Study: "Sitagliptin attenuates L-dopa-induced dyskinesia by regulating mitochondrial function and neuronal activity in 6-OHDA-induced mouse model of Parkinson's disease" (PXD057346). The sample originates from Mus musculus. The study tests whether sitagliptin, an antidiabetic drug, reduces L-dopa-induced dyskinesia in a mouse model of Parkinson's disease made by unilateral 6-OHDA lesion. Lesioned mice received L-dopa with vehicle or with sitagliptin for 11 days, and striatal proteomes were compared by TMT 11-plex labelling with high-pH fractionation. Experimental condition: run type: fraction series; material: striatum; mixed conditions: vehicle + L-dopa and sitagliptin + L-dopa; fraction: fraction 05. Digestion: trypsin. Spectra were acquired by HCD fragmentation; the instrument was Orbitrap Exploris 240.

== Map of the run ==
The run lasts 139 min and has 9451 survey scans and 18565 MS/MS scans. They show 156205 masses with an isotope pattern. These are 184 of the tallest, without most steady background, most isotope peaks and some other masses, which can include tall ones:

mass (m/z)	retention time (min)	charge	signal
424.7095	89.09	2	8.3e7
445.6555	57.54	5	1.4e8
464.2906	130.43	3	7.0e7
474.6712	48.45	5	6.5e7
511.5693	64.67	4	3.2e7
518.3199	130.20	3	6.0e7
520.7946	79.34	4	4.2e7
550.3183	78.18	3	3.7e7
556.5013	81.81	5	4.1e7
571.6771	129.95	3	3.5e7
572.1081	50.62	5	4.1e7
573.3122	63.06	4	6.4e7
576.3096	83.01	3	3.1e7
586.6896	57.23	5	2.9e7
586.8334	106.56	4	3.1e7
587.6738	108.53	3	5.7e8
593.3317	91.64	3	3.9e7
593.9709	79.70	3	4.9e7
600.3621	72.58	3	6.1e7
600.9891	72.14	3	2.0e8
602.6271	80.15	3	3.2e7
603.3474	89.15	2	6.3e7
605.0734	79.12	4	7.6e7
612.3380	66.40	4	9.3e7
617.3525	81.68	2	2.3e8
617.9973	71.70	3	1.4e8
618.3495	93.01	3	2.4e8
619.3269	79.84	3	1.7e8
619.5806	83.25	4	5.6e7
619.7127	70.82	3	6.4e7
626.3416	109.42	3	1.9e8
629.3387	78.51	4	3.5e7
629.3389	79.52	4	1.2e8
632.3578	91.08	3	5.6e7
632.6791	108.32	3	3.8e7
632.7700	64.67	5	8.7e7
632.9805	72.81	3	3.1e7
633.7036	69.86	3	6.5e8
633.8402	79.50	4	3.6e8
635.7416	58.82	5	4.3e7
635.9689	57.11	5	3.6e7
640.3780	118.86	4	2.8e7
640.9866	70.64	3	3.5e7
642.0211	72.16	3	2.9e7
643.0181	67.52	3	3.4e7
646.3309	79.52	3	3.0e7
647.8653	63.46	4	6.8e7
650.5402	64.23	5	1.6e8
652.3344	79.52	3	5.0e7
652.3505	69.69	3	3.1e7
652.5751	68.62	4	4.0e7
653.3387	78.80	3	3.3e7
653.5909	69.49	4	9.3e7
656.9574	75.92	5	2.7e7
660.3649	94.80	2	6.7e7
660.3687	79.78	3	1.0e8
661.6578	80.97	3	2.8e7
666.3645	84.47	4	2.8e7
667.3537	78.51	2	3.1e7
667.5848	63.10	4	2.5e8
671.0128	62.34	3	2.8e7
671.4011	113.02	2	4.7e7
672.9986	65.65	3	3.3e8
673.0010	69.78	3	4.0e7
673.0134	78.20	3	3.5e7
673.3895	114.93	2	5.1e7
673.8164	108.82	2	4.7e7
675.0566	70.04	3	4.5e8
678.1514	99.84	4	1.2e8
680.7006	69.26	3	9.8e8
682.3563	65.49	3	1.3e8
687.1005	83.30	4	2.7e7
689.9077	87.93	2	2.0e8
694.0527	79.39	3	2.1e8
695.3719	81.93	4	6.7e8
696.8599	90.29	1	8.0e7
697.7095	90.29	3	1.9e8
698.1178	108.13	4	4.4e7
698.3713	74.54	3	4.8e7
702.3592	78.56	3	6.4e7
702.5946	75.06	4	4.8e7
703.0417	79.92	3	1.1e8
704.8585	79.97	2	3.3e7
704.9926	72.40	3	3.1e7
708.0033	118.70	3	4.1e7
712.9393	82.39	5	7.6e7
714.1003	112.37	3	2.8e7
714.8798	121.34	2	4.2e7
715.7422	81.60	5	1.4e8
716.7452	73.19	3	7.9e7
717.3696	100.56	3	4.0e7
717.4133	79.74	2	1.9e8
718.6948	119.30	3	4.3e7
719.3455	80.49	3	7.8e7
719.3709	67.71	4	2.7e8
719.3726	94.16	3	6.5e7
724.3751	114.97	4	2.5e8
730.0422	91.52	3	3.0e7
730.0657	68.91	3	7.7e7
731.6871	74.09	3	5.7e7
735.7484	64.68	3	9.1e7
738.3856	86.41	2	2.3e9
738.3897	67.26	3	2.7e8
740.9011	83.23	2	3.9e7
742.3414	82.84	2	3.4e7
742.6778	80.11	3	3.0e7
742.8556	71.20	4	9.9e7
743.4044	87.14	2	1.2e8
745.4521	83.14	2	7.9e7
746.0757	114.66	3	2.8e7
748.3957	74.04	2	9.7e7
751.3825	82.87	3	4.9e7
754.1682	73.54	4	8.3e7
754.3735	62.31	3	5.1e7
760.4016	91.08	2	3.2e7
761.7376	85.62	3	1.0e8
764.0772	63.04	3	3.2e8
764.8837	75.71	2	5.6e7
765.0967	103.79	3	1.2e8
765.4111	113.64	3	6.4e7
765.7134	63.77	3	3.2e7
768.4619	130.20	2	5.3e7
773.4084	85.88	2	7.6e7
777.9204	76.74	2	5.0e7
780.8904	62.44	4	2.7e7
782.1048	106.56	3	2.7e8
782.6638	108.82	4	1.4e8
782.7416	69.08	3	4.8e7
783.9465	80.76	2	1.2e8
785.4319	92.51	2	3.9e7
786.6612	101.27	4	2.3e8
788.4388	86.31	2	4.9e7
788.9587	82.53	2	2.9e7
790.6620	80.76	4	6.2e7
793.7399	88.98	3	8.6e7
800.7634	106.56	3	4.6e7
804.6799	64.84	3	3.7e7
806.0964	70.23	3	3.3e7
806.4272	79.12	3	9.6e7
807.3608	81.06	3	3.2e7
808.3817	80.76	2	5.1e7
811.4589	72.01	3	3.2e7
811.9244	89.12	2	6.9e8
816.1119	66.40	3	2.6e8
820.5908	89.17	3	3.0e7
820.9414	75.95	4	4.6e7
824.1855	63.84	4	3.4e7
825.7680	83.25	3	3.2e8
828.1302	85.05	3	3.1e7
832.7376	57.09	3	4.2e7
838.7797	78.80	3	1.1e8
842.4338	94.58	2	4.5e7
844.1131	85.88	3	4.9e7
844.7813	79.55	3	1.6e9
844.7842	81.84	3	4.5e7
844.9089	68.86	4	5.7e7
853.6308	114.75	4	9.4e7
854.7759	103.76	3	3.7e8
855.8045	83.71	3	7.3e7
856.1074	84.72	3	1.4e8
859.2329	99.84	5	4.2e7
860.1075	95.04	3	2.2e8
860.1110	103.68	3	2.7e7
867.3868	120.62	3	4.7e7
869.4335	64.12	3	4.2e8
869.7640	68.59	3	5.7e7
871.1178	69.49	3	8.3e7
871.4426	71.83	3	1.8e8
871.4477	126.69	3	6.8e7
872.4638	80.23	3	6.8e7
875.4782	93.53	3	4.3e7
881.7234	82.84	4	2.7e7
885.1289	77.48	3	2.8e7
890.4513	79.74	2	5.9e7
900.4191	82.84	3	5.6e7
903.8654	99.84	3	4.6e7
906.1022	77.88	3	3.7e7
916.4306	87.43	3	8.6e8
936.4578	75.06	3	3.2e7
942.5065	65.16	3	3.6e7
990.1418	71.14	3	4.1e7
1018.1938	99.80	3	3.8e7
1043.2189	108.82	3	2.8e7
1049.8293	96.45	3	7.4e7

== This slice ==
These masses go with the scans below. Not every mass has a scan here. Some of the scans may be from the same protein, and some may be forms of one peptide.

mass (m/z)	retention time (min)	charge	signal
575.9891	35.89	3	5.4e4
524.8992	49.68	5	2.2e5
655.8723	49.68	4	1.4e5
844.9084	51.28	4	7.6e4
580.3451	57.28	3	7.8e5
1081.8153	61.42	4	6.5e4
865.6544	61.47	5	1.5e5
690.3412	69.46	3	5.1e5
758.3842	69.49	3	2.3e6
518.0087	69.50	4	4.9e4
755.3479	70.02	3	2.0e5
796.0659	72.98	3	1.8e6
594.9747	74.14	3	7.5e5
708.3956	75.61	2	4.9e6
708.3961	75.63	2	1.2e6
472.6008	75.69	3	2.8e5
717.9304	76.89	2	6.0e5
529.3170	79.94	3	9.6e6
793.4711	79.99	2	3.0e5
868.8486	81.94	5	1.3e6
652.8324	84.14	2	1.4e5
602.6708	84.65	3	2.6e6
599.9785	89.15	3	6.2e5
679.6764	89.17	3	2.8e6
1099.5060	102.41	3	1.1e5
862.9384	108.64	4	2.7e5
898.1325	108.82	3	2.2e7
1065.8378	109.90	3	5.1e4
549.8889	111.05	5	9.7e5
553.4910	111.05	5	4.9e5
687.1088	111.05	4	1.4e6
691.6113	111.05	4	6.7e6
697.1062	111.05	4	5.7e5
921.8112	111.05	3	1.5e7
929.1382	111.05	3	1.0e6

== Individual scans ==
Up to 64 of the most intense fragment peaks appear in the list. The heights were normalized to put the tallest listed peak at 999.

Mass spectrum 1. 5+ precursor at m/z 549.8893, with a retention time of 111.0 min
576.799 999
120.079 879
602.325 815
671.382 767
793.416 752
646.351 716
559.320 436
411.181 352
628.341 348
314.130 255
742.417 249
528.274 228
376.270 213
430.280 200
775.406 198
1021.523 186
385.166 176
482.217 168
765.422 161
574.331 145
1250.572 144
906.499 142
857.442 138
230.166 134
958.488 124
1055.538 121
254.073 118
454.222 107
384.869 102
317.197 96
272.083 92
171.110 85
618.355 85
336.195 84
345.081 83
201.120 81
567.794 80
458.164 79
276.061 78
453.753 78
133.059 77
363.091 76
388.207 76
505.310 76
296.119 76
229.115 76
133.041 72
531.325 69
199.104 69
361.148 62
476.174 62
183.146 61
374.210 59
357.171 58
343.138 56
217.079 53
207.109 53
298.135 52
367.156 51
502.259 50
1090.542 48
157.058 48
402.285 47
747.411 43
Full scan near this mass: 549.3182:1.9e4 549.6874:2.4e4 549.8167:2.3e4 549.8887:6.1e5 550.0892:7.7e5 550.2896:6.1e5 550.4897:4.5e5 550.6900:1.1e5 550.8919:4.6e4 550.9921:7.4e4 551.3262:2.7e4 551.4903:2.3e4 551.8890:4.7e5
Shortlist:
#1 (tmt)-SLESFLDC(cam)SLVLPPTDAPS(-h2o)EK(tmt) (fairly confident, 90%)
Assignments: 120.079: imm. F | 133.041: imm. C(cam) | 171.110: internal PT-28 | 199.104: internal PT | 201.120: internal SL | 217.079: internal ES | 229.115: internal LD | 230.166: tag ion | 276.061: internal DC(cam) | 296.119: internal PS(-h2o)E | 314.130: internal PTD | 317.197: b1 | 336.195: y4^2 | 343.138: internal C(cam)SL-18 | 345.081: internal DC(cam)S-18 | 361.148: internal C(cam)SL | 363.091: internal DC(cam)S | 367.156: internal APS(-h2o)E | 376.270: y1 | 385.166: internal PTDA | 402.285: a2 | 411.181: internal PPTD | 430.280: b2 | 476.174: internal LDC(cam)S | 482.217: internal PPTDA | 505.310: y2 | 528.274: y8^2 | 531.325: a3 | 559.320: b3 | 567.794: y9-18^2 | 574.331: y3 | 576.799: y9^2 | 618.355: a4 | 628.341: b4-18 | 646.351: b4 | 671.382: y4 | 742.417: y5 | 765.422: a5 | 775.406: b5-18 | 793.416: b5 | 857.442: y6 | 906.499: b6 | 958.488: y7 | 1021.523: b7 | 1055.538: y8 | 1250.572: b9-18

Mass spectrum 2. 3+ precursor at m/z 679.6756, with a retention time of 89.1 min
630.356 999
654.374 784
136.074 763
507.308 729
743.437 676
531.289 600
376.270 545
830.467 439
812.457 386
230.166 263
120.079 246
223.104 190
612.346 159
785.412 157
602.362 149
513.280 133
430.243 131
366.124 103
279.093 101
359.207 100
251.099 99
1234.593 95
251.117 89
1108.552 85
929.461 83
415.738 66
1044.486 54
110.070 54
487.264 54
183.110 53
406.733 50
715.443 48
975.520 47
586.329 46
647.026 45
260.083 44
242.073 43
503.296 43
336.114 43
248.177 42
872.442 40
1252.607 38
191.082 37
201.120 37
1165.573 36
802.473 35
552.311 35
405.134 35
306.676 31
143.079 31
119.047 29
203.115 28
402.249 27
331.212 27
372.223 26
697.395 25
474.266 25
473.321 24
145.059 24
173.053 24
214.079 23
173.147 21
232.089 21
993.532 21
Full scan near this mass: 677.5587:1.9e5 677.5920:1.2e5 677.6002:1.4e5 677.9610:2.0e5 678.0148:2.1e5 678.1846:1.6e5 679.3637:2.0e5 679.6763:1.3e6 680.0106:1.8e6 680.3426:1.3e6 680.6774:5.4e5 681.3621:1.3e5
Shortlist:
#1 (tmt)-EATVLSYDGSMFMK(tmt) (confident, 99%)
Assignments: 120.079: imm. F | 136.074: imm. Y | 145.059: internal GS | 173.053: internal DG | 183.110: internal TV-18 | 201.120: internal TV | 223.104: internal SY-28 | 230.166: tag ion | 242.073: internal DGS-18 | 251.099: internal SY | 260.083: internal DGS | 279.093: internal YD | 331.212: a1 | 336.114: internal YDG | 359.207: b1 | 366.124: internal SYD | 376.270: y1 | 402.249: a2 | 430.243: b2 | 503.296: a3 | 507.308: y2 | 513.280: b3-18 | 531.289: b3 | 602.362: a4 | 612.346: b4-18 | 630.356: b4 | 654.374: y3 | 715.443: a5 | 743.437: b5 | 785.412: y4 | 802.473: a6 | 812.457: b6-18 | 830.467: b6 | 872.442: y5 | 929.461: y6 | 975.520: b7-18 | 993.532: b7 | 1044.486: y7 | 1108.552: b8 | 1165.573: b9 | 1234.593: b10-18 | 1252.607: b10

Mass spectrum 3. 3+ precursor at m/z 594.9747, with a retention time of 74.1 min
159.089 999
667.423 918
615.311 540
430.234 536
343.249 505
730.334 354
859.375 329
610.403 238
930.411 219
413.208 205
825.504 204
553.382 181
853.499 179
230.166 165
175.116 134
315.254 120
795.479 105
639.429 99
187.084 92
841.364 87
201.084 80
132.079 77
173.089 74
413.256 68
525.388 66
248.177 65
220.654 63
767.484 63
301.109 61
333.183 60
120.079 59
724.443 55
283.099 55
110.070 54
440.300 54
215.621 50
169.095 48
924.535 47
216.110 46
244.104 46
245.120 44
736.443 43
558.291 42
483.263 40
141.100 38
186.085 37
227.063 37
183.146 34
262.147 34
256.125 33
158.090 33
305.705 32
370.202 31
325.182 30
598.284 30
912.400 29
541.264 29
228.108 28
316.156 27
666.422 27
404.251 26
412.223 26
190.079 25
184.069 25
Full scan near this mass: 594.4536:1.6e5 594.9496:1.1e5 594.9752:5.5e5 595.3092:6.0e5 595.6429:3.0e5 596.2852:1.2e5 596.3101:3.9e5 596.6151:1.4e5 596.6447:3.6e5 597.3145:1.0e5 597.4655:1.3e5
Shortlist:
#1 (tmt)-LPLGGWAEDGQPASR (confident, 99%)
Assignments: 141.100: internal PA-28 | 158.090: y1-17 | 159.089: imm. W | 169.095: internal PA | 173.089: internal AE-28 | 175.116: y1 | 186.085: internal GQ | 201.084: internal AE | 215.621: y4^2 | 216.110: internal GW-28 | 230.166: tag ion | 244.104: internal GW | 245.120: y2-17 | 256.125: internal PAS | 262.147: y2 | 301.109: internal DGQ | 315.254: a1 | 316.156: y3-17 | 325.182: internal PLGG | 333.183: y3 | 343.249: b1 | 412.223: y4-18 | 413.208: y4-17 | 430.234: y4 | 440.300: b2 | 525.388: a3 | 541.264: y5-17 | 553.382: b3 | 558.291: y5 | 598.284: y6-17 | 610.403: b4 | 615.311: y6 | 639.429: a5 | 667.423: b5 | 730.334: y7 | 825.504: a6 | 841.364: y8-18 | 853.499: b6 | 859.375: y8 | 912.400: y9-18 | 924.535: b7 | 930.411: y9

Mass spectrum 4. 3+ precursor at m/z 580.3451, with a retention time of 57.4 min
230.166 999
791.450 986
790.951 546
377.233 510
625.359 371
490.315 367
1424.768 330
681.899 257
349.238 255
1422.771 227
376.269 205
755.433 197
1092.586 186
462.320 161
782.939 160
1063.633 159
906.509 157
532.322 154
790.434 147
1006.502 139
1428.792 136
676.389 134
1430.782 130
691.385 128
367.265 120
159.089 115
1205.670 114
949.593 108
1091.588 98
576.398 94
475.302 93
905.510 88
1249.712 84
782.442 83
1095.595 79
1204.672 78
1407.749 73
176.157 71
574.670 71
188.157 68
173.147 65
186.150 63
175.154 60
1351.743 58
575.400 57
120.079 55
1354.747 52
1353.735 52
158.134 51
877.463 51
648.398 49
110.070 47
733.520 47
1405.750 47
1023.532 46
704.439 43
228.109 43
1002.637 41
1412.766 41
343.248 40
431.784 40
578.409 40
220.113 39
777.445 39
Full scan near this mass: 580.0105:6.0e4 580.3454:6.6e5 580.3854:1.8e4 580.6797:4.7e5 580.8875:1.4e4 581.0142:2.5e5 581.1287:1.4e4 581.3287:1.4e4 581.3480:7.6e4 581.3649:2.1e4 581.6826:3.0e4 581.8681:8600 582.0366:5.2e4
Shortlist:
#1 (tmt)-FIWNSEK(tmt)K(tmt) (confident, 99%)
Assignments: 120.079: imm. F | 159.089: imm. W | 230.166: tag ion | 349.238: a1 | 367.265: y2^2 | 376.269: y1 | 377.233: b1 | 431.784: y3^2 | 462.320: a2 | 475.302: y4^2 | 490.315: b2 | 532.322: y5^2 | 574.670: prec-17^3 | 625.359: y6^2 | 648.398: a3 | 676.389: b3 | 681.899: y7^2 | 733.520: y2 | 790.434: b4 | 877.463: b5 | 949.593: y4 | 1006.502: b6 | 1063.633: y5 | 1249.712: y6

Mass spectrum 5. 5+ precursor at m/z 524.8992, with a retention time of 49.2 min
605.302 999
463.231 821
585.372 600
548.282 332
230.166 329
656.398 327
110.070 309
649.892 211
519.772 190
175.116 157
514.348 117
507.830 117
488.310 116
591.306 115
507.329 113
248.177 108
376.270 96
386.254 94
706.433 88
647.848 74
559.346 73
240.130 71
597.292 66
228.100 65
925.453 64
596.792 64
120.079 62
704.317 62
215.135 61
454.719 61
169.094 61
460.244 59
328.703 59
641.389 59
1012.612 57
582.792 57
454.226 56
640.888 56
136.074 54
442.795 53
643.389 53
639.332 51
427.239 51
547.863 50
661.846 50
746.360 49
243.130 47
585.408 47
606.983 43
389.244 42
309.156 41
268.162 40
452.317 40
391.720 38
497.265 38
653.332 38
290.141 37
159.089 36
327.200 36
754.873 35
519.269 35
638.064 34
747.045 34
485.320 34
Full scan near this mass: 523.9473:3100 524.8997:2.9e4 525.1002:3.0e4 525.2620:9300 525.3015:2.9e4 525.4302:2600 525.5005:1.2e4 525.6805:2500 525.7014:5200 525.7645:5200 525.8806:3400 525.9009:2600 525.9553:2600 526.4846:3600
Shortlist:
#1 (tmt)-RSHAEDLGNLEGVK(tmt)PAVLTR (confident, 99%)
Assignments: 110.070: imm. H | 169.094: internal PA | 175.116: y1 | 215.135: internal LT | 230.166: tag ion | 243.130: internal LE | 268.162: internal PAV | 309.156: b6^3 | 328.703: y6^2 | 389.244: y3 | 454.226: b6-18^2 | 454.719: b6-17^2 | 463.231: b6^2 | 488.310: y4 | 507.329: y7^2 | 507.830: y7^2 M+1 | 514.348: internal GVK(tmt) | 519.772: b7^2 | 548.282: b8^2 | 559.346: y5 | 585.372: y9^2 | 596.792: b9-17^2 | 597.292: b9-17^2 M+1 | 605.302: b9^2 | 640.888: y10-18^2 | 641.389: y10-18^2 M+1 | 643.389: internal EGVK(tmt) | 649.892: y10^2 | 653.332: b10-17^2 | 656.398: y6 | 661.846: b10^2 | 706.433: y11^2 | 746.360: b12-17^2 | 754.873: b12^2 | 925.453: b6

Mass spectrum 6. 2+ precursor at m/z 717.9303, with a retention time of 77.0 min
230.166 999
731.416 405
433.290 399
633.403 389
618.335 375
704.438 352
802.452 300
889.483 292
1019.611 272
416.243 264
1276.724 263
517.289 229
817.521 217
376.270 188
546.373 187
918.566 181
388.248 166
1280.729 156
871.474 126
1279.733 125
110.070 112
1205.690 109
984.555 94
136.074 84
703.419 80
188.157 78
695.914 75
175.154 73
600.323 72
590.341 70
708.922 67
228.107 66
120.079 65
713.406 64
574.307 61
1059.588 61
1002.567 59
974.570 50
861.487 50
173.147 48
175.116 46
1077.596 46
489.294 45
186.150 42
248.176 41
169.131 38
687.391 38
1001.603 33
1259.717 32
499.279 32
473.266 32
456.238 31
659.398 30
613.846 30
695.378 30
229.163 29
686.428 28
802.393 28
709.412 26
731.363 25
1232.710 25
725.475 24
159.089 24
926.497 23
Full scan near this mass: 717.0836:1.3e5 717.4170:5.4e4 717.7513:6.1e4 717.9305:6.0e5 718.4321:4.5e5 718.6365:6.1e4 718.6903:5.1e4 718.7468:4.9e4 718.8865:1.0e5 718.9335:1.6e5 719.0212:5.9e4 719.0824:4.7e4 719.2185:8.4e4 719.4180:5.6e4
Shortlist:
#1 (tmt)-WTTLASIGK(tmt) (confident, 99%)
Assignments: 159.089: imm. W | 230.166: tag ion | 376.270: y1 | 388.248: a1 | 416.243: b1 | 433.290: y2 | 489.294: a2 | 499.279: b2-18 | 517.289: b2 | 546.373: y3 | 590.341: a3 | 600.323: b3-18 | 618.335: b3 | 633.403: y4 | 686.428: y5-18 | 703.419: a4 | 704.438: y5 | 708.922: prec-18^2 | 709.412: prec-17^2 | 713.406: b4-18 | 731.416: b4 | 802.452: b5 | 817.521: y6 | 861.487: a6 | 871.474: b6-18 | 889.483: b6 | 918.566: y7 | 974.570: a7 | 984.555: b7-18 | 1001.603: y8-18 | 1002.567: b7 | 1019.611: y8 | 1059.588: b8

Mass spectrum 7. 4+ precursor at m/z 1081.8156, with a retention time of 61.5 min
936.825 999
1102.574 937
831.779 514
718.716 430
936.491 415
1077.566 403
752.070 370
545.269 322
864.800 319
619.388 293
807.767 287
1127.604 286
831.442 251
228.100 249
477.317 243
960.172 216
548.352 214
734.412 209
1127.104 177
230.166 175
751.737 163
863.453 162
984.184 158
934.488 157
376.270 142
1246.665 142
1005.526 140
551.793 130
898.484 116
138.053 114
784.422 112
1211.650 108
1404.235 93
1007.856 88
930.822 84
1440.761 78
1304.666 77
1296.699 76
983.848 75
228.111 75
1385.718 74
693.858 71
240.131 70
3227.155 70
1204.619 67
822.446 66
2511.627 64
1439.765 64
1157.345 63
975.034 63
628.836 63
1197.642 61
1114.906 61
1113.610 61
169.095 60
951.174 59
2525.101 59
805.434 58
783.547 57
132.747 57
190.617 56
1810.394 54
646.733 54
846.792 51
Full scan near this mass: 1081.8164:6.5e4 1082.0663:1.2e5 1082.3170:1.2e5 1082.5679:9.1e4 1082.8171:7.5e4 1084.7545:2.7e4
Shortlist:
#1 (tmt)-AEDGPAK(tmt)EEPK(tmt)QADVPAAVTDAAATTPAAEDAATK(tmt) (confident, 99%)
Assignments: 169.095: internal PA | 230.166: tag ion | 240.131: internal PAA | 376.270: y1 | 477.317: y2 | 545.269: b3 | 548.352: y3 | 551.793: y9^2 | 619.388: y4 | 628.836: b8^2 | 718.716: b14^3 | 734.412: y5 | 751.737: b15^3 | 752.070: b15^3 M+1 | 807.767: b17^3 | 831.442: b18^3 | 831.779: b18^3 M+1 | 863.453: y6 | 934.488: y7 | 936.491: b21^3 | 936.825: b21^3 M+1 | 960.172: b22^3 | 983.848: b23^3 | 984.184: b23^3 M+1 | 1005.526: y8 | 1077.566: b14^2 | 1102.574: y9 | 1127.104: b15^2 | 1127.604: b15^2 M+1 | 1246.665: b18^2 | 1304.666: y11 | 1385.718: b9 | 1404.235: b21^2 | 1439.765: b22^2

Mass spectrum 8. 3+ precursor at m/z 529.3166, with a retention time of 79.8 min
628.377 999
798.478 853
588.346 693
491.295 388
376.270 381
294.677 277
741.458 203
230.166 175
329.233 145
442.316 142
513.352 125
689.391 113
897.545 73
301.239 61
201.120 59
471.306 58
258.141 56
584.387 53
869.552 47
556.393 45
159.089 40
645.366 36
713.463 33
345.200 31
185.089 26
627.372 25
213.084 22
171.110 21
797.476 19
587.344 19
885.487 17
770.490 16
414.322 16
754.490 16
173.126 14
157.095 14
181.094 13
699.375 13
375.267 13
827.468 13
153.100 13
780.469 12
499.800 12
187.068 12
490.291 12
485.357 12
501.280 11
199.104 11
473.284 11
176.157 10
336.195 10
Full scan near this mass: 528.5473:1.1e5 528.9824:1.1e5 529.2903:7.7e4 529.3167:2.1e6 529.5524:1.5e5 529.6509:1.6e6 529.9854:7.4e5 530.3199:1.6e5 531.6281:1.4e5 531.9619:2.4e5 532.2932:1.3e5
Shortlist:
#1 (tmt)-VLADLGVTPDK(tmt) (confident, 99%)
Assignments: 157.095: internal GV | 171.110: internal LG | 173.126: internal VT-28 | 181.094: internal TP-18 | 185.089: internal PD-28 | 187.068: internal AD | 199.104: internal TP | 201.120: internal VT | 213.084: internal PD | 230.166: tag ion | 258.141: internal GVT | 294.677: y3^2 | 301.239: a1 | 329.233: b1 | 336.195: y4-18^2 | 345.200: y4^2 | 376.270: y1 | 414.322: a2 | 442.316: b2 | 473.284: y2-18 | 485.357: a3 | 491.295: y2 | 513.352: b3 | 588.346: y3 | 628.377: b4 | 689.391: y4 | 713.463: a5 | 741.458: b5 | 770.490: a6 | 780.469: b6-18 | 798.478: b6 | 827.468: y6-18 | 869.552: a7 | 897.545: b7

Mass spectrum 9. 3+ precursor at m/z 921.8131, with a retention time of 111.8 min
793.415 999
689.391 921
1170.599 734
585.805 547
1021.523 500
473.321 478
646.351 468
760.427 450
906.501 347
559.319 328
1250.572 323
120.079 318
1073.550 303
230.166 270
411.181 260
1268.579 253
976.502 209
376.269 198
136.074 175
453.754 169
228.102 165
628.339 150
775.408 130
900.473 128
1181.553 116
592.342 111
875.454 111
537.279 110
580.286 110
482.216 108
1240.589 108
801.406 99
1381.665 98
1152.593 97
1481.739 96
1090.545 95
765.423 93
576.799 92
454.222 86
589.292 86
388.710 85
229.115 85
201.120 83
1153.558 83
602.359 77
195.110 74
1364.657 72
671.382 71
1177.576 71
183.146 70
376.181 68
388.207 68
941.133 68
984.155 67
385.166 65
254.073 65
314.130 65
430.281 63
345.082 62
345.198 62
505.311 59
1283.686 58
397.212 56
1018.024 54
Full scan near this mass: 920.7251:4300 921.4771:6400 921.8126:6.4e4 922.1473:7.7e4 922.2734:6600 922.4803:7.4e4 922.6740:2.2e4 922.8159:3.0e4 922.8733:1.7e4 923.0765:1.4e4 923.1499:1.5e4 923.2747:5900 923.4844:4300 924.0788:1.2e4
Against scan 1, this peptide measures about 18.01 Da heavier. The peaks in common include that scan's b2, b3, b4, b5, b6, b7, y1 and y2. Shifted by that mass, divided by the ion's charge: that scan's y3 to 592.342, y4 to 689.391, y4^2 to 345.198, y5 to 760.427, y6 to 875.454.
Shortlist:
#1 (tmt)-SLESFLDC(cam)SLVLPPTDAPSEK(tmt) (confident, 99%)
Assignments: 120.079: imm. F | 195.110: internal PP | 201.120: internal SL | 229.115: internal LD | 230.166: tag ion | 314.130: internal PTD | 345.198: y4^2 | 376.181: internal FLD | 376.269: y1 | 385.166: internal PTDA | 411.181: internal PPTD | 430.281: b2 | 482.216: internal PPTDA | 505.311: y2 | 537.279: y8^2 | 559.319: b3 | 576.799: y9-18^2 | 585.805: y9^2 | 592.342: y3 | 628.339: b4-18 | 646.351: b4 | 671.382: y4-18 | 689.391: y4 | 760.427: y5 | 765.423: a5 | 775.408: b5-18 | 793.415: b5 | 875.454: y6 | 906.501: b6 | 976.502: y7 | 1021.523: b7 | 1073.550: y8 | 1152.593: y9-18 | 1153.558: a8 | 1170.599: y9 | 1181.553: b8 | 1240.589: a9 | 1250.572: b9-18 | 1268.579: b9 | 1283.686: y10 | 1381.665: b10

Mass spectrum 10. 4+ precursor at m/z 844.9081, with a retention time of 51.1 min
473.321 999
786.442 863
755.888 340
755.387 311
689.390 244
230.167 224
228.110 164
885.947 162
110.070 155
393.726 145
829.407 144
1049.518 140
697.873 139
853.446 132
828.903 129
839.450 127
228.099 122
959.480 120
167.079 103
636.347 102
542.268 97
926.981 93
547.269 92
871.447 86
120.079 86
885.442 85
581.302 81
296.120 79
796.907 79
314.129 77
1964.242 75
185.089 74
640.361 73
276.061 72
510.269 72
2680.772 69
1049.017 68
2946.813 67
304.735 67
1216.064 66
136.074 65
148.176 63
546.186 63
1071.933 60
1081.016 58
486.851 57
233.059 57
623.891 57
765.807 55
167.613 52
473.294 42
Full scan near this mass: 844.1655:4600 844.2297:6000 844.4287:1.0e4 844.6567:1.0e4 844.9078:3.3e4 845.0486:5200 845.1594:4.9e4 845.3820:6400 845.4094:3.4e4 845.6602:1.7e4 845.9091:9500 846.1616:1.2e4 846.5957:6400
Shortlist:
#1 YK(tmt)DSAQK(tmt)DDM(ox)IFEDC(cam)GNVPSEPK(tmt) (fairly confident, 90%)
Assignments: 120.079: imm. F | 136.074: imm. Y | 167.079: internal PS-18 | 185.089: internal PS | 230.167: tag ion | 276.061: internal DC(cam) | 296.120: internal PSE-18 | 314.129: internal PSE | 393.726: y5^2 | 473.321: y2 | 636.347: b3 | 640.361: b7^2 | 689.390: y4 | 697.873: b8^2 | 755.387: b9^2 | 755.888: b9^2 M+1 | 786.442: y5 | 828.903: b10^2 | 829.407: b10^2 M+1 | 885.442: b11^2 | 885.947: b11^2 M+1 | 1081.016: b14^2

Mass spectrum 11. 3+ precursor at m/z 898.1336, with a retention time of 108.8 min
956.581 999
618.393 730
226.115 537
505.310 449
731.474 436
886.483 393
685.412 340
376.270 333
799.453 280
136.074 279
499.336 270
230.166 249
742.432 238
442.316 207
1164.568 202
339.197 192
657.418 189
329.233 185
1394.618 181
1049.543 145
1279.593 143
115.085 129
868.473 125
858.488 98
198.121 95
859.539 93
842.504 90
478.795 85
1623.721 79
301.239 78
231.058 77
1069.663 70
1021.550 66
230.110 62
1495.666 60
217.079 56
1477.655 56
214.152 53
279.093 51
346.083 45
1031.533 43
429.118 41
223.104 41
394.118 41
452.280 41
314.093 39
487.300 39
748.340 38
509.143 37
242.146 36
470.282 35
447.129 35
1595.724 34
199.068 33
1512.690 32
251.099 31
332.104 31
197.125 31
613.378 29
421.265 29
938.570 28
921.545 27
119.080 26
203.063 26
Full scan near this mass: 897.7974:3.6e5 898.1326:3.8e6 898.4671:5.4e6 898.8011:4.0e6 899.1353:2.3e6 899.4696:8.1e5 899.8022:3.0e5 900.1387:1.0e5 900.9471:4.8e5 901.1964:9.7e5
Shortlist:
#1 (tmt)-VLGWGGSYDDDTQLPQILEK(tmt) (confident, 99%)
Assignments: 136.074: imm. Y | 198.121: internal PQ-28 | 199.068: internal DT-18 | 203.063: internal DD-28 | 214.152: internal QL-28 | 217.079: internal DT | 223.104: internal SY-28 | 226.115: internal PQ | 230.110: internal TQ | 230.166: tag ion | 231.058: internal DD | 242.146: internal QL | 251.099: internal SY | 279.093: internal YD | 301.239: a1 | 314.093: internal DDT-18 | 329.233: b1 | 332.104: internal DDT | 339.197: internal QLP | 346.083: internal DDD | 376.270: y1 | 394.118: internal YDD | 421.265: y5-18^2 | 442.316: b2 | 447.129: internal DDDT | 452.280: internal LPQI | 470.282: y6-17^2 | 478.795: y6^2 | 487.300: y2-18 | 499.336: b3 | 505.310: y2 | 509.143: internal YDDD | 618.393: y3 | 657.418: a4 | 685.412: b4 | 731.474: y4 | 742.432: b5 | 799.453: b6 | 842.504: y5-17 | 858.488: a7 | 859.539: y5 | 868.473: b7-18 | 886.483: b7 | 938.570: y6-18 | 956.581: y6 | 1021.550: a8 | 1031.533: b8-18 | 1049.543: b8 | 1069.663: y7 | 1164.568: b9 | 1279.593: b10 | 1394.618: b11 | 1477.655: b12-18 | 1495.666: b12 | 1595.724: a13 | 1623.721: b13

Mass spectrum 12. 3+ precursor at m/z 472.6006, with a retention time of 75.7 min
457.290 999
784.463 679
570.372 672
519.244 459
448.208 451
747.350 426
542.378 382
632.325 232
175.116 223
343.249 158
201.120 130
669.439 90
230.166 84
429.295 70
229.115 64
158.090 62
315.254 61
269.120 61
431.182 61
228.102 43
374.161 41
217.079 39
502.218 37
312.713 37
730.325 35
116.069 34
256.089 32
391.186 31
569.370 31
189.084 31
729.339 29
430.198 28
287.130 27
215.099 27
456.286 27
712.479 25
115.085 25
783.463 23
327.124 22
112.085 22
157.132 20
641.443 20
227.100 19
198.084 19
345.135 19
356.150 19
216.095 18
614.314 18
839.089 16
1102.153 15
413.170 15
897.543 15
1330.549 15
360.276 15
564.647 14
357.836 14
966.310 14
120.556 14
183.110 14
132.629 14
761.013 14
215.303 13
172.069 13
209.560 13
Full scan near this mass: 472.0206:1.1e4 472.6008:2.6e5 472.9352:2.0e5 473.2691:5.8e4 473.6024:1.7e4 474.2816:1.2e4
Shortlist:
#1 (tmt)-LNLVDLAGSER (fairly confident, 95%)
#2 (tmt)-INLVDLAGSER (doubtful, 5%)
I/L variants: identical fragment masses.
Assignments, taking the likeliest candidate: 112.085: imm. R-17 | 158.090: y1-17 | 175.116: y1 | 189.084: internal SE-28 | 201.120: internal DL-28 | 215.099: internal VD | 216.095: y4-17^2 | 217.079: internal SE | 229.115: internal DL | 230.166: tag ion | 287.130: y2-17 | 315.254: a1 | 343.249: b1 | 345.135: internal AGSE | 374.161: y3-17 | 391.186: y3 | 429.295: a2 | 430.198: y4-18 | 431.182: y4-17 | 448.208: y4 | 457.290: b2 | 502.218: y5-17 | 519.244: y5 | 542.378: a3 | 570.372: b3 | 614.314: y6-18 | 632.325: y6 | 641.443: a4 | 669.439: b4 | 729.339: y7-18 | 730.325: y7-17 | 747.350: y7 | 784.463: b5 | 897.543: b6

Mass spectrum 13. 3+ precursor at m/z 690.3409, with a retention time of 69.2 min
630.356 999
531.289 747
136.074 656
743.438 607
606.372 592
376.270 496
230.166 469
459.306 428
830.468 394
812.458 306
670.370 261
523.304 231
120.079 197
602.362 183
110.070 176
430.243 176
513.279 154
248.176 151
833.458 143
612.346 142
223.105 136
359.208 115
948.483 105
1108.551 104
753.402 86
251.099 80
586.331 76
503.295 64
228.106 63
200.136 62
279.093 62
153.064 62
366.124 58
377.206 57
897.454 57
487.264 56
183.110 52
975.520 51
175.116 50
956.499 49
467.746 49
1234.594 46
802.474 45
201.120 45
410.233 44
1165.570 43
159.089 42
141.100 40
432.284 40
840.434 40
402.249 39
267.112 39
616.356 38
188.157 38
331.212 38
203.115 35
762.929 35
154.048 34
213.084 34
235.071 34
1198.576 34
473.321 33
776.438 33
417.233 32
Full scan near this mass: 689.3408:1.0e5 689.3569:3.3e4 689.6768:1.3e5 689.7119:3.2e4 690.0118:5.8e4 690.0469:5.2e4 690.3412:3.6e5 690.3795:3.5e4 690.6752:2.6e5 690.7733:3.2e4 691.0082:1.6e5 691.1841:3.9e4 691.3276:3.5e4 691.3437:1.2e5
Relative to scan 2, the neutral mass is about 32.00 Da heavier. Recurring here: scan 2's b2, b3, b4, b5, b6, b8, b9 and y1.
Shortlist:
#1 (tmt)-EATVLSYDGSM(ox)FM(ox)K(tmt) (confident, 98%)
Assignments: 120.079: imm. F | 136.074: imm. Y | 183.110: internal TV-18 | 201.120: internal TV | 223.105: internal SY-28 | 230.166: tag ion | 235.071: internal SM(ox) | 251.099: internal SY | 279.093: internal YD | 331.212: a1 | 359.208: b1 | 366.124: internal SYD | 376.270: y1 | 402.249: a2 | 430.243: b2 | 459.306: y2-64 | 503.295: a3 | 513.279: b3-18 | 523.304: y2 | 531.289: b3 | 602.362: a4 | 606.372: y3-64 | 612.346: b4-18 | 630.356: b4 | 670.370: y3 | 743.438: b5 | 753.402: y4-64 | 802.474: a6 | 812.458: b6-18 | 830.468: b6 | 840.434: y5-64 | 897.454: y6-64 | 975.520: b7-18 | 1108.551: b8 | 1165.570: b9 | 1234.594: b10-18

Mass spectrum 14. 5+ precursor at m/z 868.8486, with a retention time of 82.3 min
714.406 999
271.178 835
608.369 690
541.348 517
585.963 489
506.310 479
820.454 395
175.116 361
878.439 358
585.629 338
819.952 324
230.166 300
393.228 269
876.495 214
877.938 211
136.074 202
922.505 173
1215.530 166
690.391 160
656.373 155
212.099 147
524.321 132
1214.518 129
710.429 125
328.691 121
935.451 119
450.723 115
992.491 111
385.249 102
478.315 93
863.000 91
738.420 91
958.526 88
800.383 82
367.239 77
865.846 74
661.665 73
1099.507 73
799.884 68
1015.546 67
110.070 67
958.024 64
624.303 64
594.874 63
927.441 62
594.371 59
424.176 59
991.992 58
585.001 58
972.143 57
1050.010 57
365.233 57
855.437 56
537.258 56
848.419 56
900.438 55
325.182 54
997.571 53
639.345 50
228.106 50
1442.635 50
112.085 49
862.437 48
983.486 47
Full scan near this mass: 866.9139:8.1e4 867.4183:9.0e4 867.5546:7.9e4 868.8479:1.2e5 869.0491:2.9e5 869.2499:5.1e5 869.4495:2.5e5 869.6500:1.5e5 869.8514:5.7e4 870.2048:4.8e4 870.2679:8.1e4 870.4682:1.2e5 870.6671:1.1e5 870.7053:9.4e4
Shortlist:
#1 (tmt)-YLPSPAK(tmt)PDPNLYNTLDLN(deam)GGK(tmt)GGPGDEDDPLRR (fairly confident, 85%)
Assignments: 112.085: imm. R-17 | 136.074: imm. Y | 175.116: y1 | 212.099: internal PN | 230.166: tag ion | 271.178: y4^2 | 325.182: internal PNL | 328.691: y5^2 | 365.233: a1 | 367.239: internal PLR | 393.228: b1 | 424.176: internal PDPN | 450.723: y7^2 | 478.315: a2 | 506.310: b2 | 524.321: y4-17 | 537.258: internal PDPNL | 541.348: y4 | 585.629: y15^3 | 585.963: y15^3 M+1 | 608.369: b7^2 | 639.345: y5-17 | 656.373: y5 | 661.665: y17^3 | 690.391: b4 | 710.429: internal PSPAK(tmt) | 714.406: b9^2 | 738.420: internal PAK(tmt)PD | 819.952: b11^2 | 820.454: b11^2 M+1 | 876.495: b12^2 | 877.938: y15^2 | 878.439: y15^2 M+1 | 900.438: y7 | 935.451: y16^2 | 958.024: b13^2 | 958.526: b13^2 M+1 | 983.486: y17-17^2 | 991.992: y17^2 | 992.491: y17^2 M+1

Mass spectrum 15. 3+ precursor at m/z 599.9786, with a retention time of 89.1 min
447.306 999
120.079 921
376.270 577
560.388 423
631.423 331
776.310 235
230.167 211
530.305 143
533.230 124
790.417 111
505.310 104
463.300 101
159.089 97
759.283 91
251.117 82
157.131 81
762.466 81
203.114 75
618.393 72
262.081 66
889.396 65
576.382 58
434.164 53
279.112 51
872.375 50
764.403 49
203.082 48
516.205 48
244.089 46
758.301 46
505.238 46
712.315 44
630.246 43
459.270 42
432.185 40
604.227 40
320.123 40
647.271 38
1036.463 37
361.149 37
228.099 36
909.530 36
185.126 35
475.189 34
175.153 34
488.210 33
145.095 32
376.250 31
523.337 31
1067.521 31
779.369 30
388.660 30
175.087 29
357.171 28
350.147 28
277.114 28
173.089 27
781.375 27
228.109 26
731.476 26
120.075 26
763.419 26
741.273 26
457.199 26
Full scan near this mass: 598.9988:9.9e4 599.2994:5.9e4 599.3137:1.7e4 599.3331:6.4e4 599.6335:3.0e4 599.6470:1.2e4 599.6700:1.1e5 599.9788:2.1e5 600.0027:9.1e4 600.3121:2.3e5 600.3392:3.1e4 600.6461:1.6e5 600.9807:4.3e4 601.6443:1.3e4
Shortlist:
#1 TAM(ox)NVNEIFMAIAK(tmt) (confident, 99%)
Assignments: 120.079: imm. F | 145.095: a2 | 157.131: internal AI-28 | 173.089: b2 | 175.087: internal MA-28 | 185.126: internal AI | 203.082: internal MA | 230.167: tag ion | 244.089: internal NE | 251.117: internal FM-28 | 262.081: internal M(ox)N | 279.112: internal FM | 320.123: b3 | 350.147: internal FMA | 357.171: internal NEI | 361.149: internal M(ox)NV | 376.270: y1 | 432.185: internal AM(ox)NV | 434.164: b4 | 447.306: y2 | 457.199: internal NVNE | 475.189: internal M(ox)NVN | 505.238: a5 | 516.205: b5-17 | 533.230: b5 | 560.388: y3 | 630.246: b6-17 | 631.423: y4 | 647.271: b6 | 712.315: b7-64 | 758.301: b7-18 | 759.283: b7-17 | 762.466: y5 | 776.310: b7 | 872.375: b8-17 | 889.396: b8 | 909.530: y6 | 1036.463: b9

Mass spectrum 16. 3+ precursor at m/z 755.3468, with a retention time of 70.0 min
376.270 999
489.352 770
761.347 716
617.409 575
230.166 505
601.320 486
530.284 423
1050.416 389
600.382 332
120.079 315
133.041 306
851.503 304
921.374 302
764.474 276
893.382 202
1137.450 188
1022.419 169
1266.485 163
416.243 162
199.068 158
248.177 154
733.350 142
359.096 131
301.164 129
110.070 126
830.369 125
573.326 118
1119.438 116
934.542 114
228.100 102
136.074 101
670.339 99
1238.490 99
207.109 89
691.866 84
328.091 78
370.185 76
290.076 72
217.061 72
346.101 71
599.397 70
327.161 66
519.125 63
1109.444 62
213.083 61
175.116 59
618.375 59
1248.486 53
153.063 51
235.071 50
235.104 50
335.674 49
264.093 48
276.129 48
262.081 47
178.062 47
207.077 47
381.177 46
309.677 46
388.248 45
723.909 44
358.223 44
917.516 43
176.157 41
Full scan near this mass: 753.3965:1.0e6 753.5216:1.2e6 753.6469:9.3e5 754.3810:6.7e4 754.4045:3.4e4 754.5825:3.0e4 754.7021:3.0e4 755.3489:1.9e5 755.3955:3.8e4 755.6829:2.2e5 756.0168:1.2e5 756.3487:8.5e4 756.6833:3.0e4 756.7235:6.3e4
Shortlist:
#1 (tmt)-WNAC(cam)C(cam)ESEM(ox)SFQLK(tmt) (confident, 99%)
Assignments: 120.079: imm. F | 133.041: imm. C(cam) | 207.077: internal M(ox)S-28 | 207.109: internal SF-28 | 217.061: internal M(ox)S-18 | 230.166: tag ion | 235.071: internal M(ox)S | 235.104: internal SF | 262.081: internal C(cam)E-28 | 276.129: internal FQ | 290.076: internal C(cam)E | 376.270: y1 | 388.248: a1 | 416.243: b1 | 489.352: y2 | 530.284: b2 | 573.326: a3 | 599.397: y3-18 | 600.382: y3-17 | 601.320: b3 | 617.409: y3 | 733.350: a4 | 761.347: b4 | 764.474: y4 | 851.503: y5 | 893.382: a5 | 921.374: b5 | 934.542: y6-64 | 1022.419: a6 | 1050.416: b6 | 1119.438: b7-18 | 1137.450: b7 | 1238.490: a8 | 1248.486: b8-18 | 1266.485: b8

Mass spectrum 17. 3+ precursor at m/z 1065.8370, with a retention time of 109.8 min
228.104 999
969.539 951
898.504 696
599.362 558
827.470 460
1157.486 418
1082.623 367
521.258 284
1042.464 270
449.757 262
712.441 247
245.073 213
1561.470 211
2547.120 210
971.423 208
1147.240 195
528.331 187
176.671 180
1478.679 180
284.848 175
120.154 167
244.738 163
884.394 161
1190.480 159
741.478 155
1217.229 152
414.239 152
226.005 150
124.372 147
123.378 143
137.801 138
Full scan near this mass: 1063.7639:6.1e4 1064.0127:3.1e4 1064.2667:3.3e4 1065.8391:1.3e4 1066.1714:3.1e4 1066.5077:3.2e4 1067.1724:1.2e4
Shortlist:
#1 (tmt)-VQAALDAALQDEDEIQVDASSFESTASR (fairly confident, 90%)
Assignments: 245.073: internal DE | 521.258: y5 | 528.331: b3 | 599.362: b4 | 712.441: b5 | 827.470: b6 | 884.394: y8 | 898.504: b7 | 969.539: b8 | 971.423: y9 | 1042.464: y10 | 1082.623: b9 | 1157.486: y11

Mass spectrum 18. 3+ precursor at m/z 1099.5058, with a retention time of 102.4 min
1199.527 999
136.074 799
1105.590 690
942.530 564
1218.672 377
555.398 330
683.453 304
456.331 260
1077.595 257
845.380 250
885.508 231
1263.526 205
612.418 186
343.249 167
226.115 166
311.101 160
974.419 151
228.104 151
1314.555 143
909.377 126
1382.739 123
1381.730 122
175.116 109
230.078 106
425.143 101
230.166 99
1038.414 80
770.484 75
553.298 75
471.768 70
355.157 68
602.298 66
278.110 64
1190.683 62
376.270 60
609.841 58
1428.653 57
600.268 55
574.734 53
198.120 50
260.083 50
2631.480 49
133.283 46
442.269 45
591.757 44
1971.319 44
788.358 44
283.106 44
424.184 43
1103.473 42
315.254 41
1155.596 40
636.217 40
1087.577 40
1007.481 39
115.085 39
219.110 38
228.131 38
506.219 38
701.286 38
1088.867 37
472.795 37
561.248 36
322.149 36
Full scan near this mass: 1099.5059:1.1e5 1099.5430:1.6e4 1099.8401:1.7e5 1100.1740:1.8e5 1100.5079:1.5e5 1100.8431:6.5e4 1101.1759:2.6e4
Shortlist:
#1 (tmt)-LLVGASDGYLYM(ox)YNLDPQEGGEC(cam)ALM(ox)R (confident, 99%)
Assignments: 136.074: imm. Y | 175.116: y1 | 198.120: internal PQ-28 | 226.115: internal PQ | 228.131: internal NL | 230.166: tag ion | 260.083: internal SDG | 278.110: internal YN | 283.106: internal YM(ox)-28 | 311.101: internal YM(ox) | 315.254: a1 | 322.149: y2 | 343.249: b1 | 355.157: internal PQE | 424.184: internal LYM(ox) | 425.143: internal M(ox)YN | 442.269: y4-64 | 456.331: b2 | 506.219: internal YNLD | 555.398: b3 | 574.734: y10-18^2 | 602.298: y5-64 | 612.418: b4 | 683.453: b5 | 770.484: b6 | 788.358: y7-64 | 845.380: y8-64 | 885.508: b7 | 909.377: y8 | 942.530: b8 | 974.419: y9-64 | 1038.414: y9 | 1077.595: a9 | 1087.577: b9-18 | 1105.590: b9 | 1190.683: a10 | 1199.527: y11-64 | 1218.672: b10 | 1263.526: y11 | 1314.555: y12-64 | 1381.730: b11 | 1382.739: b11 M+1

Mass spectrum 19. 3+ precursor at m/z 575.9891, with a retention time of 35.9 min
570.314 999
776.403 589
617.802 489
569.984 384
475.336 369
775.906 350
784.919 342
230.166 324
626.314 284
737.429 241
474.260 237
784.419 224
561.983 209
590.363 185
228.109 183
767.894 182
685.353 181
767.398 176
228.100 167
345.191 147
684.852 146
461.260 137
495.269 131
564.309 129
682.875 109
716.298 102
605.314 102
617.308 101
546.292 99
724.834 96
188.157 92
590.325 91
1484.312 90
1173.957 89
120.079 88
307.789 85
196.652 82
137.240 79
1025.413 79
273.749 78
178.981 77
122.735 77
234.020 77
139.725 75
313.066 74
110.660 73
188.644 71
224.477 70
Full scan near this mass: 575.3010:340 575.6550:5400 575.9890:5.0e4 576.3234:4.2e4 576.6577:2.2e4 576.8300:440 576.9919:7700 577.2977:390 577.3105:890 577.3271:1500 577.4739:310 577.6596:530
Shortlist:
#1 (tmt)-DRFQGRFDVK(tmt) (fairly confident, 95%)
Assignments: 120.079: imm. F | 230.166: tag ion | 345.191: b1 | 461.260: y9^3 | 475.336: y2 | 495.269: b6^2 | 569.984: prec-18^3 | 570.314: prec-17^3 | 590.363: y3 | 617.308: b8-18^2 | 617.802: b8-17^2 | 626.314: b8^2 | 682.875: y9-17^2 | 737.429: y4

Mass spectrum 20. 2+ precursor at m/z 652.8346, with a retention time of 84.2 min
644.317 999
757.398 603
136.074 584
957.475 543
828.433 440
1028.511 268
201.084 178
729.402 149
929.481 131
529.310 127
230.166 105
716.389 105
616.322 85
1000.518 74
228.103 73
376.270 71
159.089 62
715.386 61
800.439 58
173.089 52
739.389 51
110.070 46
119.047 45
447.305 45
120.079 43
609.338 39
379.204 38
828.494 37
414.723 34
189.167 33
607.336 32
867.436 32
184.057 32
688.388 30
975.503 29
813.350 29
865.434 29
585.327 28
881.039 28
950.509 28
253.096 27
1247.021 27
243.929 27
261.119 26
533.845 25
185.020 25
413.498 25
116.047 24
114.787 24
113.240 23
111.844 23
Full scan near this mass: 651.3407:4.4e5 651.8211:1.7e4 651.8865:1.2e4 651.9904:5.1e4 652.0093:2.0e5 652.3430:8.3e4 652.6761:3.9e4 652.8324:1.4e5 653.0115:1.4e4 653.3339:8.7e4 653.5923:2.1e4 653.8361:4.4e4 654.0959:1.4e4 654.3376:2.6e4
Shortlist: no peptide assigned

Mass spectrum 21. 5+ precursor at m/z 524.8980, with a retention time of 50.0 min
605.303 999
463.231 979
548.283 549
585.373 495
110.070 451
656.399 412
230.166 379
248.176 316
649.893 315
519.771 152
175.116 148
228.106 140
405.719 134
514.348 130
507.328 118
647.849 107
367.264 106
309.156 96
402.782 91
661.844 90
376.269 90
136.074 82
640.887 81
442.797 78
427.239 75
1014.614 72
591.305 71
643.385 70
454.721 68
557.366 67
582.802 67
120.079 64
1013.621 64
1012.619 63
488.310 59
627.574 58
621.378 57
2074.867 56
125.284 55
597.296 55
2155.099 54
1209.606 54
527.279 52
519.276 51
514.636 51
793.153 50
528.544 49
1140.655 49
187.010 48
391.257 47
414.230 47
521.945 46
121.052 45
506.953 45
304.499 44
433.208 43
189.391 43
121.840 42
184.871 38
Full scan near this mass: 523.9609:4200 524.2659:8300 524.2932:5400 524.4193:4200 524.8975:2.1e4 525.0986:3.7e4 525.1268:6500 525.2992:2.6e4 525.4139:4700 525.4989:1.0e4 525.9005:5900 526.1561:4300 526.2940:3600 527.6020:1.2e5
The same precursor as scan 5. Shared peaks include that scan's b9^2, b10^2, y1, y4, y6, y7^2, y9^2 and y10^2.
Shortlist:
#1 (tmt)-RSHAEDLGNLEGVK(tmt)PAVLTR (confident, 99%)
Assignments: 110.070: imm. H | 175.116: y1 | 230.166: tag ion | 309.156: b6^3 | 405.719: b5^2 | 454.721: b6-17^2 | 463.231: b6^2 | 488.310: y4 | 507.328: y7^2 | 514.348: internal GVK(tmt) | 519.771: b7^2 | 548.283: b8^2 | 585.373: y9^2 | 605.303: b9^2 | 640.887: y10-18^2 | 643.385: internal EGVK(tmt) | 649.893: y10^2 | 656.399: y6 | 661.844: b10^2 | 1209.606: b9

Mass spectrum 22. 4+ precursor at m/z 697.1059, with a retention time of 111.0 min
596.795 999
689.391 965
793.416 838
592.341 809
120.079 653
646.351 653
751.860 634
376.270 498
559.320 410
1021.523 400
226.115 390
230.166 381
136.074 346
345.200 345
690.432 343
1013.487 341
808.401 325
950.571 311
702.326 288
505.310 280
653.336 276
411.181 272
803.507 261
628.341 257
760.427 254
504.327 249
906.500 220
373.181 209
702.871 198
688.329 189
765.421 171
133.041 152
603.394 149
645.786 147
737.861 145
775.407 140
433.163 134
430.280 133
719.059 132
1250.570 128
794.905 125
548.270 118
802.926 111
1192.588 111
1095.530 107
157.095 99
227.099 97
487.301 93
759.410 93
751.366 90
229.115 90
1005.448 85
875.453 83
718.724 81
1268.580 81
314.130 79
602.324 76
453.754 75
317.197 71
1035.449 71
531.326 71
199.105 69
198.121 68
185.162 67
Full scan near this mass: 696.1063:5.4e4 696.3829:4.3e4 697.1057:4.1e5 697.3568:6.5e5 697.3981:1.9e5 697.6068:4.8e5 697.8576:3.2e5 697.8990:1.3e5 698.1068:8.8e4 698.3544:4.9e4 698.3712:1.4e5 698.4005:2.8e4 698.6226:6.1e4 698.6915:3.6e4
Compared with scan 9, the neutral mass is about 21.98 Da heavier. Recurring here: that scan's b7, b9, y1, y2, y3, y4, y4^2 and y5. Shifted by that mass, divided by the ion's charge: scan 9's y8 to 1095.530, y8^2 to 548.270, y9 to 1192.588, y9^2 to 596.795.
Shortlist:
#1 (tmt)-SLESFLDC(cam)SLVLPPTDAPSEK(tmt) with a sodium ion in place of a proton (+21.982 Da) (unlocalised) (fairly confident, 90%)
Assignments: 120.079: imm. F | 133.041: imm. C(cam) | 199.105: internal PT | 229.115: internal LD | 230.166: tag ion | 314.130: internal PSE | 317.197: b1 | 345.200: y4^2 | 376.270: y1 | 430.280: b2 | 433.163: internal PPTD(na) | 487.301: y2-18 | 505.310: y2 | 531.326: a3 | 548.270: y8^2 | 559.320: b3 | 592.341: y3 | 596.795: y9^2 | 628.341: b4-18 | 646.351: b4 | 653.336: y10^2 | 689.391: y4 | 702.871: y11^2 | 759.410: y12^2 | 760.427: y5 | 765.421: a5 | 775.407: b5-18 | 793.416: b5 | 802.926: y13^2 | 906.500: b6 | 1021.523: b7 | 1095.530: y8 | 1192.588: y9 | 1250.570: b9-18 | 1268.580: b9

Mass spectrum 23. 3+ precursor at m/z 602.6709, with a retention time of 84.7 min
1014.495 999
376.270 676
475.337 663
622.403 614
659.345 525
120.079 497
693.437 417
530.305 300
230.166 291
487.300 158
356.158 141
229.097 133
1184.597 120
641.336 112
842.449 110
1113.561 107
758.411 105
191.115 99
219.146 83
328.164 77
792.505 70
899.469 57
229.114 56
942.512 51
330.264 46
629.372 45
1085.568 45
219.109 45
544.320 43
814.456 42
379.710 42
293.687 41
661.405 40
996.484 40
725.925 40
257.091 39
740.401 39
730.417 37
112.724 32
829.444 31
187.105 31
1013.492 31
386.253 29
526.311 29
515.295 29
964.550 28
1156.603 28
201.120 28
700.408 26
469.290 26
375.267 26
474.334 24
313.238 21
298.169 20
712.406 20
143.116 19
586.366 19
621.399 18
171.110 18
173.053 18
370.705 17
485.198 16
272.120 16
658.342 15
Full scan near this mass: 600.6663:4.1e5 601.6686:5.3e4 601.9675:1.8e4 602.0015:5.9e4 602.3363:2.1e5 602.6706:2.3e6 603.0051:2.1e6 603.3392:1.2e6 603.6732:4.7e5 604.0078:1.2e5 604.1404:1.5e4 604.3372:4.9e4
Shortlist:
#1 (tmt)-MVLAT(-h2o)GDDLGFVK(tmt) (doubtful, 20%)
#2 (tmt)-MVLATGD(-h2o)DLGFVK(tmt) (doubtful, 10%)
These differ only in where the modification sits.
Assignments, taking the likeliest candidate: 120.079: imm. F | 143.116: internal LG-28 | 171.110: internal LG | 173.053: internal GD | 201.120: internal DL-28 | 229.114: internal DL | 230.166: tag ion | 376.270: y1 | 475.337: y2 | 622.403: y3 | 792.505: y5 | 899.469: b7 | 996.484: b8-18 | 1014.495: b8 | 1156.603: a10 | 1184.597: b10

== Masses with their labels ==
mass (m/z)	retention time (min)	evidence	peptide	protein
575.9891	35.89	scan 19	(tmt)-DRFQGRFDVK(tmt)	Atp1b1
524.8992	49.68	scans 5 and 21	(tmt)-RSHAEDLGNLEGVK(tmt)PAVLTR	Slc4a1
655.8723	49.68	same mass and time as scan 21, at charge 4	(tmt)-RSHAEDLGNLEGVK(tmt)PAVLTR	Slc4a1
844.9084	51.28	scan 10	YK(tmt)DSAQK(tmt)DDM(ox)IFEDC(cam)GNVPSEPK(tmt)	Atp1b1
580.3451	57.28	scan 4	(tmt)-FIWNSEK(tmt)K(tmt)	Atp1b1
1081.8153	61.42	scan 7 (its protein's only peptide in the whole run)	(tmt)-AEDGPAK(tmt)EEPK(tmt)QADVPAAVTDAAATTPAAEDAATK(tmt)	Gap43 (rests on one peptide)
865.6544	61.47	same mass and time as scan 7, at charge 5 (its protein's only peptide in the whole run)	(tmt)-AEDGPAK(tmt)EEPK(tmt)QADVPAAVTDAAATTPAAEDAATK(tmt)	Gap43 (rests on one peptide)
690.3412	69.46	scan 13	(tmt)-EATVLSYDGSM(ox)FM(ox)K(tmt)	Nrxn1
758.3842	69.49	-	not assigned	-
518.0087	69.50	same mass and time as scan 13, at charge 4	(tmt)-EATVLSYDGSM(ox)FM(ox)K(tmt)	Nrxn1
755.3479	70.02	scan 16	(tmt)-WNAC(cam)C(cam)ESEM(ox)SFQLK(tmt)	Nrxn1
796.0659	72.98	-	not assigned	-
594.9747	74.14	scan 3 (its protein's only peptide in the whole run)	(tmt)-LPLGGWAEDGQPASR	Atg9a (rests on one peptide)
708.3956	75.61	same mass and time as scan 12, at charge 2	(tmt)-LNLVDLAGSER	Kif3b (or a close relative)
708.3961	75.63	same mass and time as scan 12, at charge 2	(tmt)-LNLVDLAGSER	Kif3b (or a close relative)
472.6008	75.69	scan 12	(tmt)-LNLVDLAGSER	Kif3b (or a close relative)
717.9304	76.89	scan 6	(tmt)-WTTLASIGK(tmt)	Dgkh (or a close relative)
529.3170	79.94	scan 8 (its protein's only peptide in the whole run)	(tmt)-VLADLGVTPDK(tmt)	Prkce (rests on one peptide)
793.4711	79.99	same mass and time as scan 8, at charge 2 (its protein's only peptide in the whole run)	(tmt)-VLADLGVTPDK(tmt)	Prkce (rests on one peptide)
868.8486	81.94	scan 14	(tmt)-YLPSPAK(tmt)PDPNLYNTLDLN(deam)GGK(tmt)GGPGDEDDPLRR	Slc4a1
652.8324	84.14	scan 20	not assigned	-
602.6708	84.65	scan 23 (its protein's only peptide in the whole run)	(tmt)-MVLAT(-h2o)GDDLGFVK(tmt) (only a guess)	Eml5, if the peptide is right (rests on one peptide)
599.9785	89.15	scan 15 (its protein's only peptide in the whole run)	TAM(ox)NVNEIFMAIAK(tmt)	Rab5c (rests on one peptide)
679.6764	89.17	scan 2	(tmt)-EATVLSYDGSMFMK(tmt)	Nrxn1
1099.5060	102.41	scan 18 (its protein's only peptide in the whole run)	(tmt)-LLVGASDGYLYM(ox)YNLDPQEGGEC(cam)ALM(ox)R	Wipi2 (rests on one peptide)
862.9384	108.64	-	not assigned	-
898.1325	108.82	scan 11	(tmt)-VLGWGGSYDDDTQLPQILEK(tmt)	Dgkh
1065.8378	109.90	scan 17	(tmt)-VQAALDAALQDEDEIQVDASSFESTASR	Kif3b
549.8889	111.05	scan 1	(tmt)-SLESFLDC(cam)SLVLPPTDAPS(-h2o)EK(tmt)	Slc4a1
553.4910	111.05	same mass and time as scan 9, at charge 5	(tmt)-SLESFLDC(cam)SLVLPPTDAPSEK(tmt)	Slc4a1
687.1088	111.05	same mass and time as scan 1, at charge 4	(tmt)-SLESFLDC(cam)SLVLPPTDAPS(-h2o)EK(tmt)	Slc4a1
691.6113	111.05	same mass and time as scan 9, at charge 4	(tmt)-SLESFLDC(cam)SLVLPPTDAPSEK(tmt)	Slc4a1
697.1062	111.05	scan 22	(tmt)-SLESFLDC(cam)SLVLPPTDAPSEK(tmt) plus a sodium ion in place of a proton (+21.982 Da), site not determined	Slc4a1
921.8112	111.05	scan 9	(tmt)-SLESFLDC(cam)SLVLPPTDAPSEK(tmt)	Slc4a1
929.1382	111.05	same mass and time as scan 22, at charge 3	(tmt)-SLESFLDC(cam)SLVLPPTDAPSEK(tmt) + a sodium ion in place of a proton (+21.982 Da) (site open)	Slc4a1

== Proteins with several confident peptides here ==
- Scans 1, 5, 9, 14, 21 and 22: 3 peptides of Band 3 anion transport protein (Slc4a1, P04919). These scans cover residues 175-194, 323-343 and 360-393 of its 929 residues.
- Scans 2, 13 and 16: 2 peptides of Neurexin-1 (Nrxn1, Q9CS84). These scans cover residues 46-59 and 722-735 of its 1514 residues.
- Scans 4, 10 and 19: 3 peptides of Sodium/potassium-transporting ATPase subunit beta-1 (Atp1b1, P14094). These scans cover residues 15-22, 112-134 and 290-299 of its 304 residues.
- Scans 6 and 11: 2 peptides of Diacylglycerol kinase eta (Dgkh, D3YXJ0). These scans cover residues 224-232 and 423-442 of its 1211 residues. 1 of the peptides could also come from a close relative.
- Scans 12 and 17: 2 peptides of Kinesin-like protein KIF3B (Kif3b, Q61771). These scans cover residues 241-251 and 684-711 of its 747 residues. 1 of the peptides could also come from a close relative.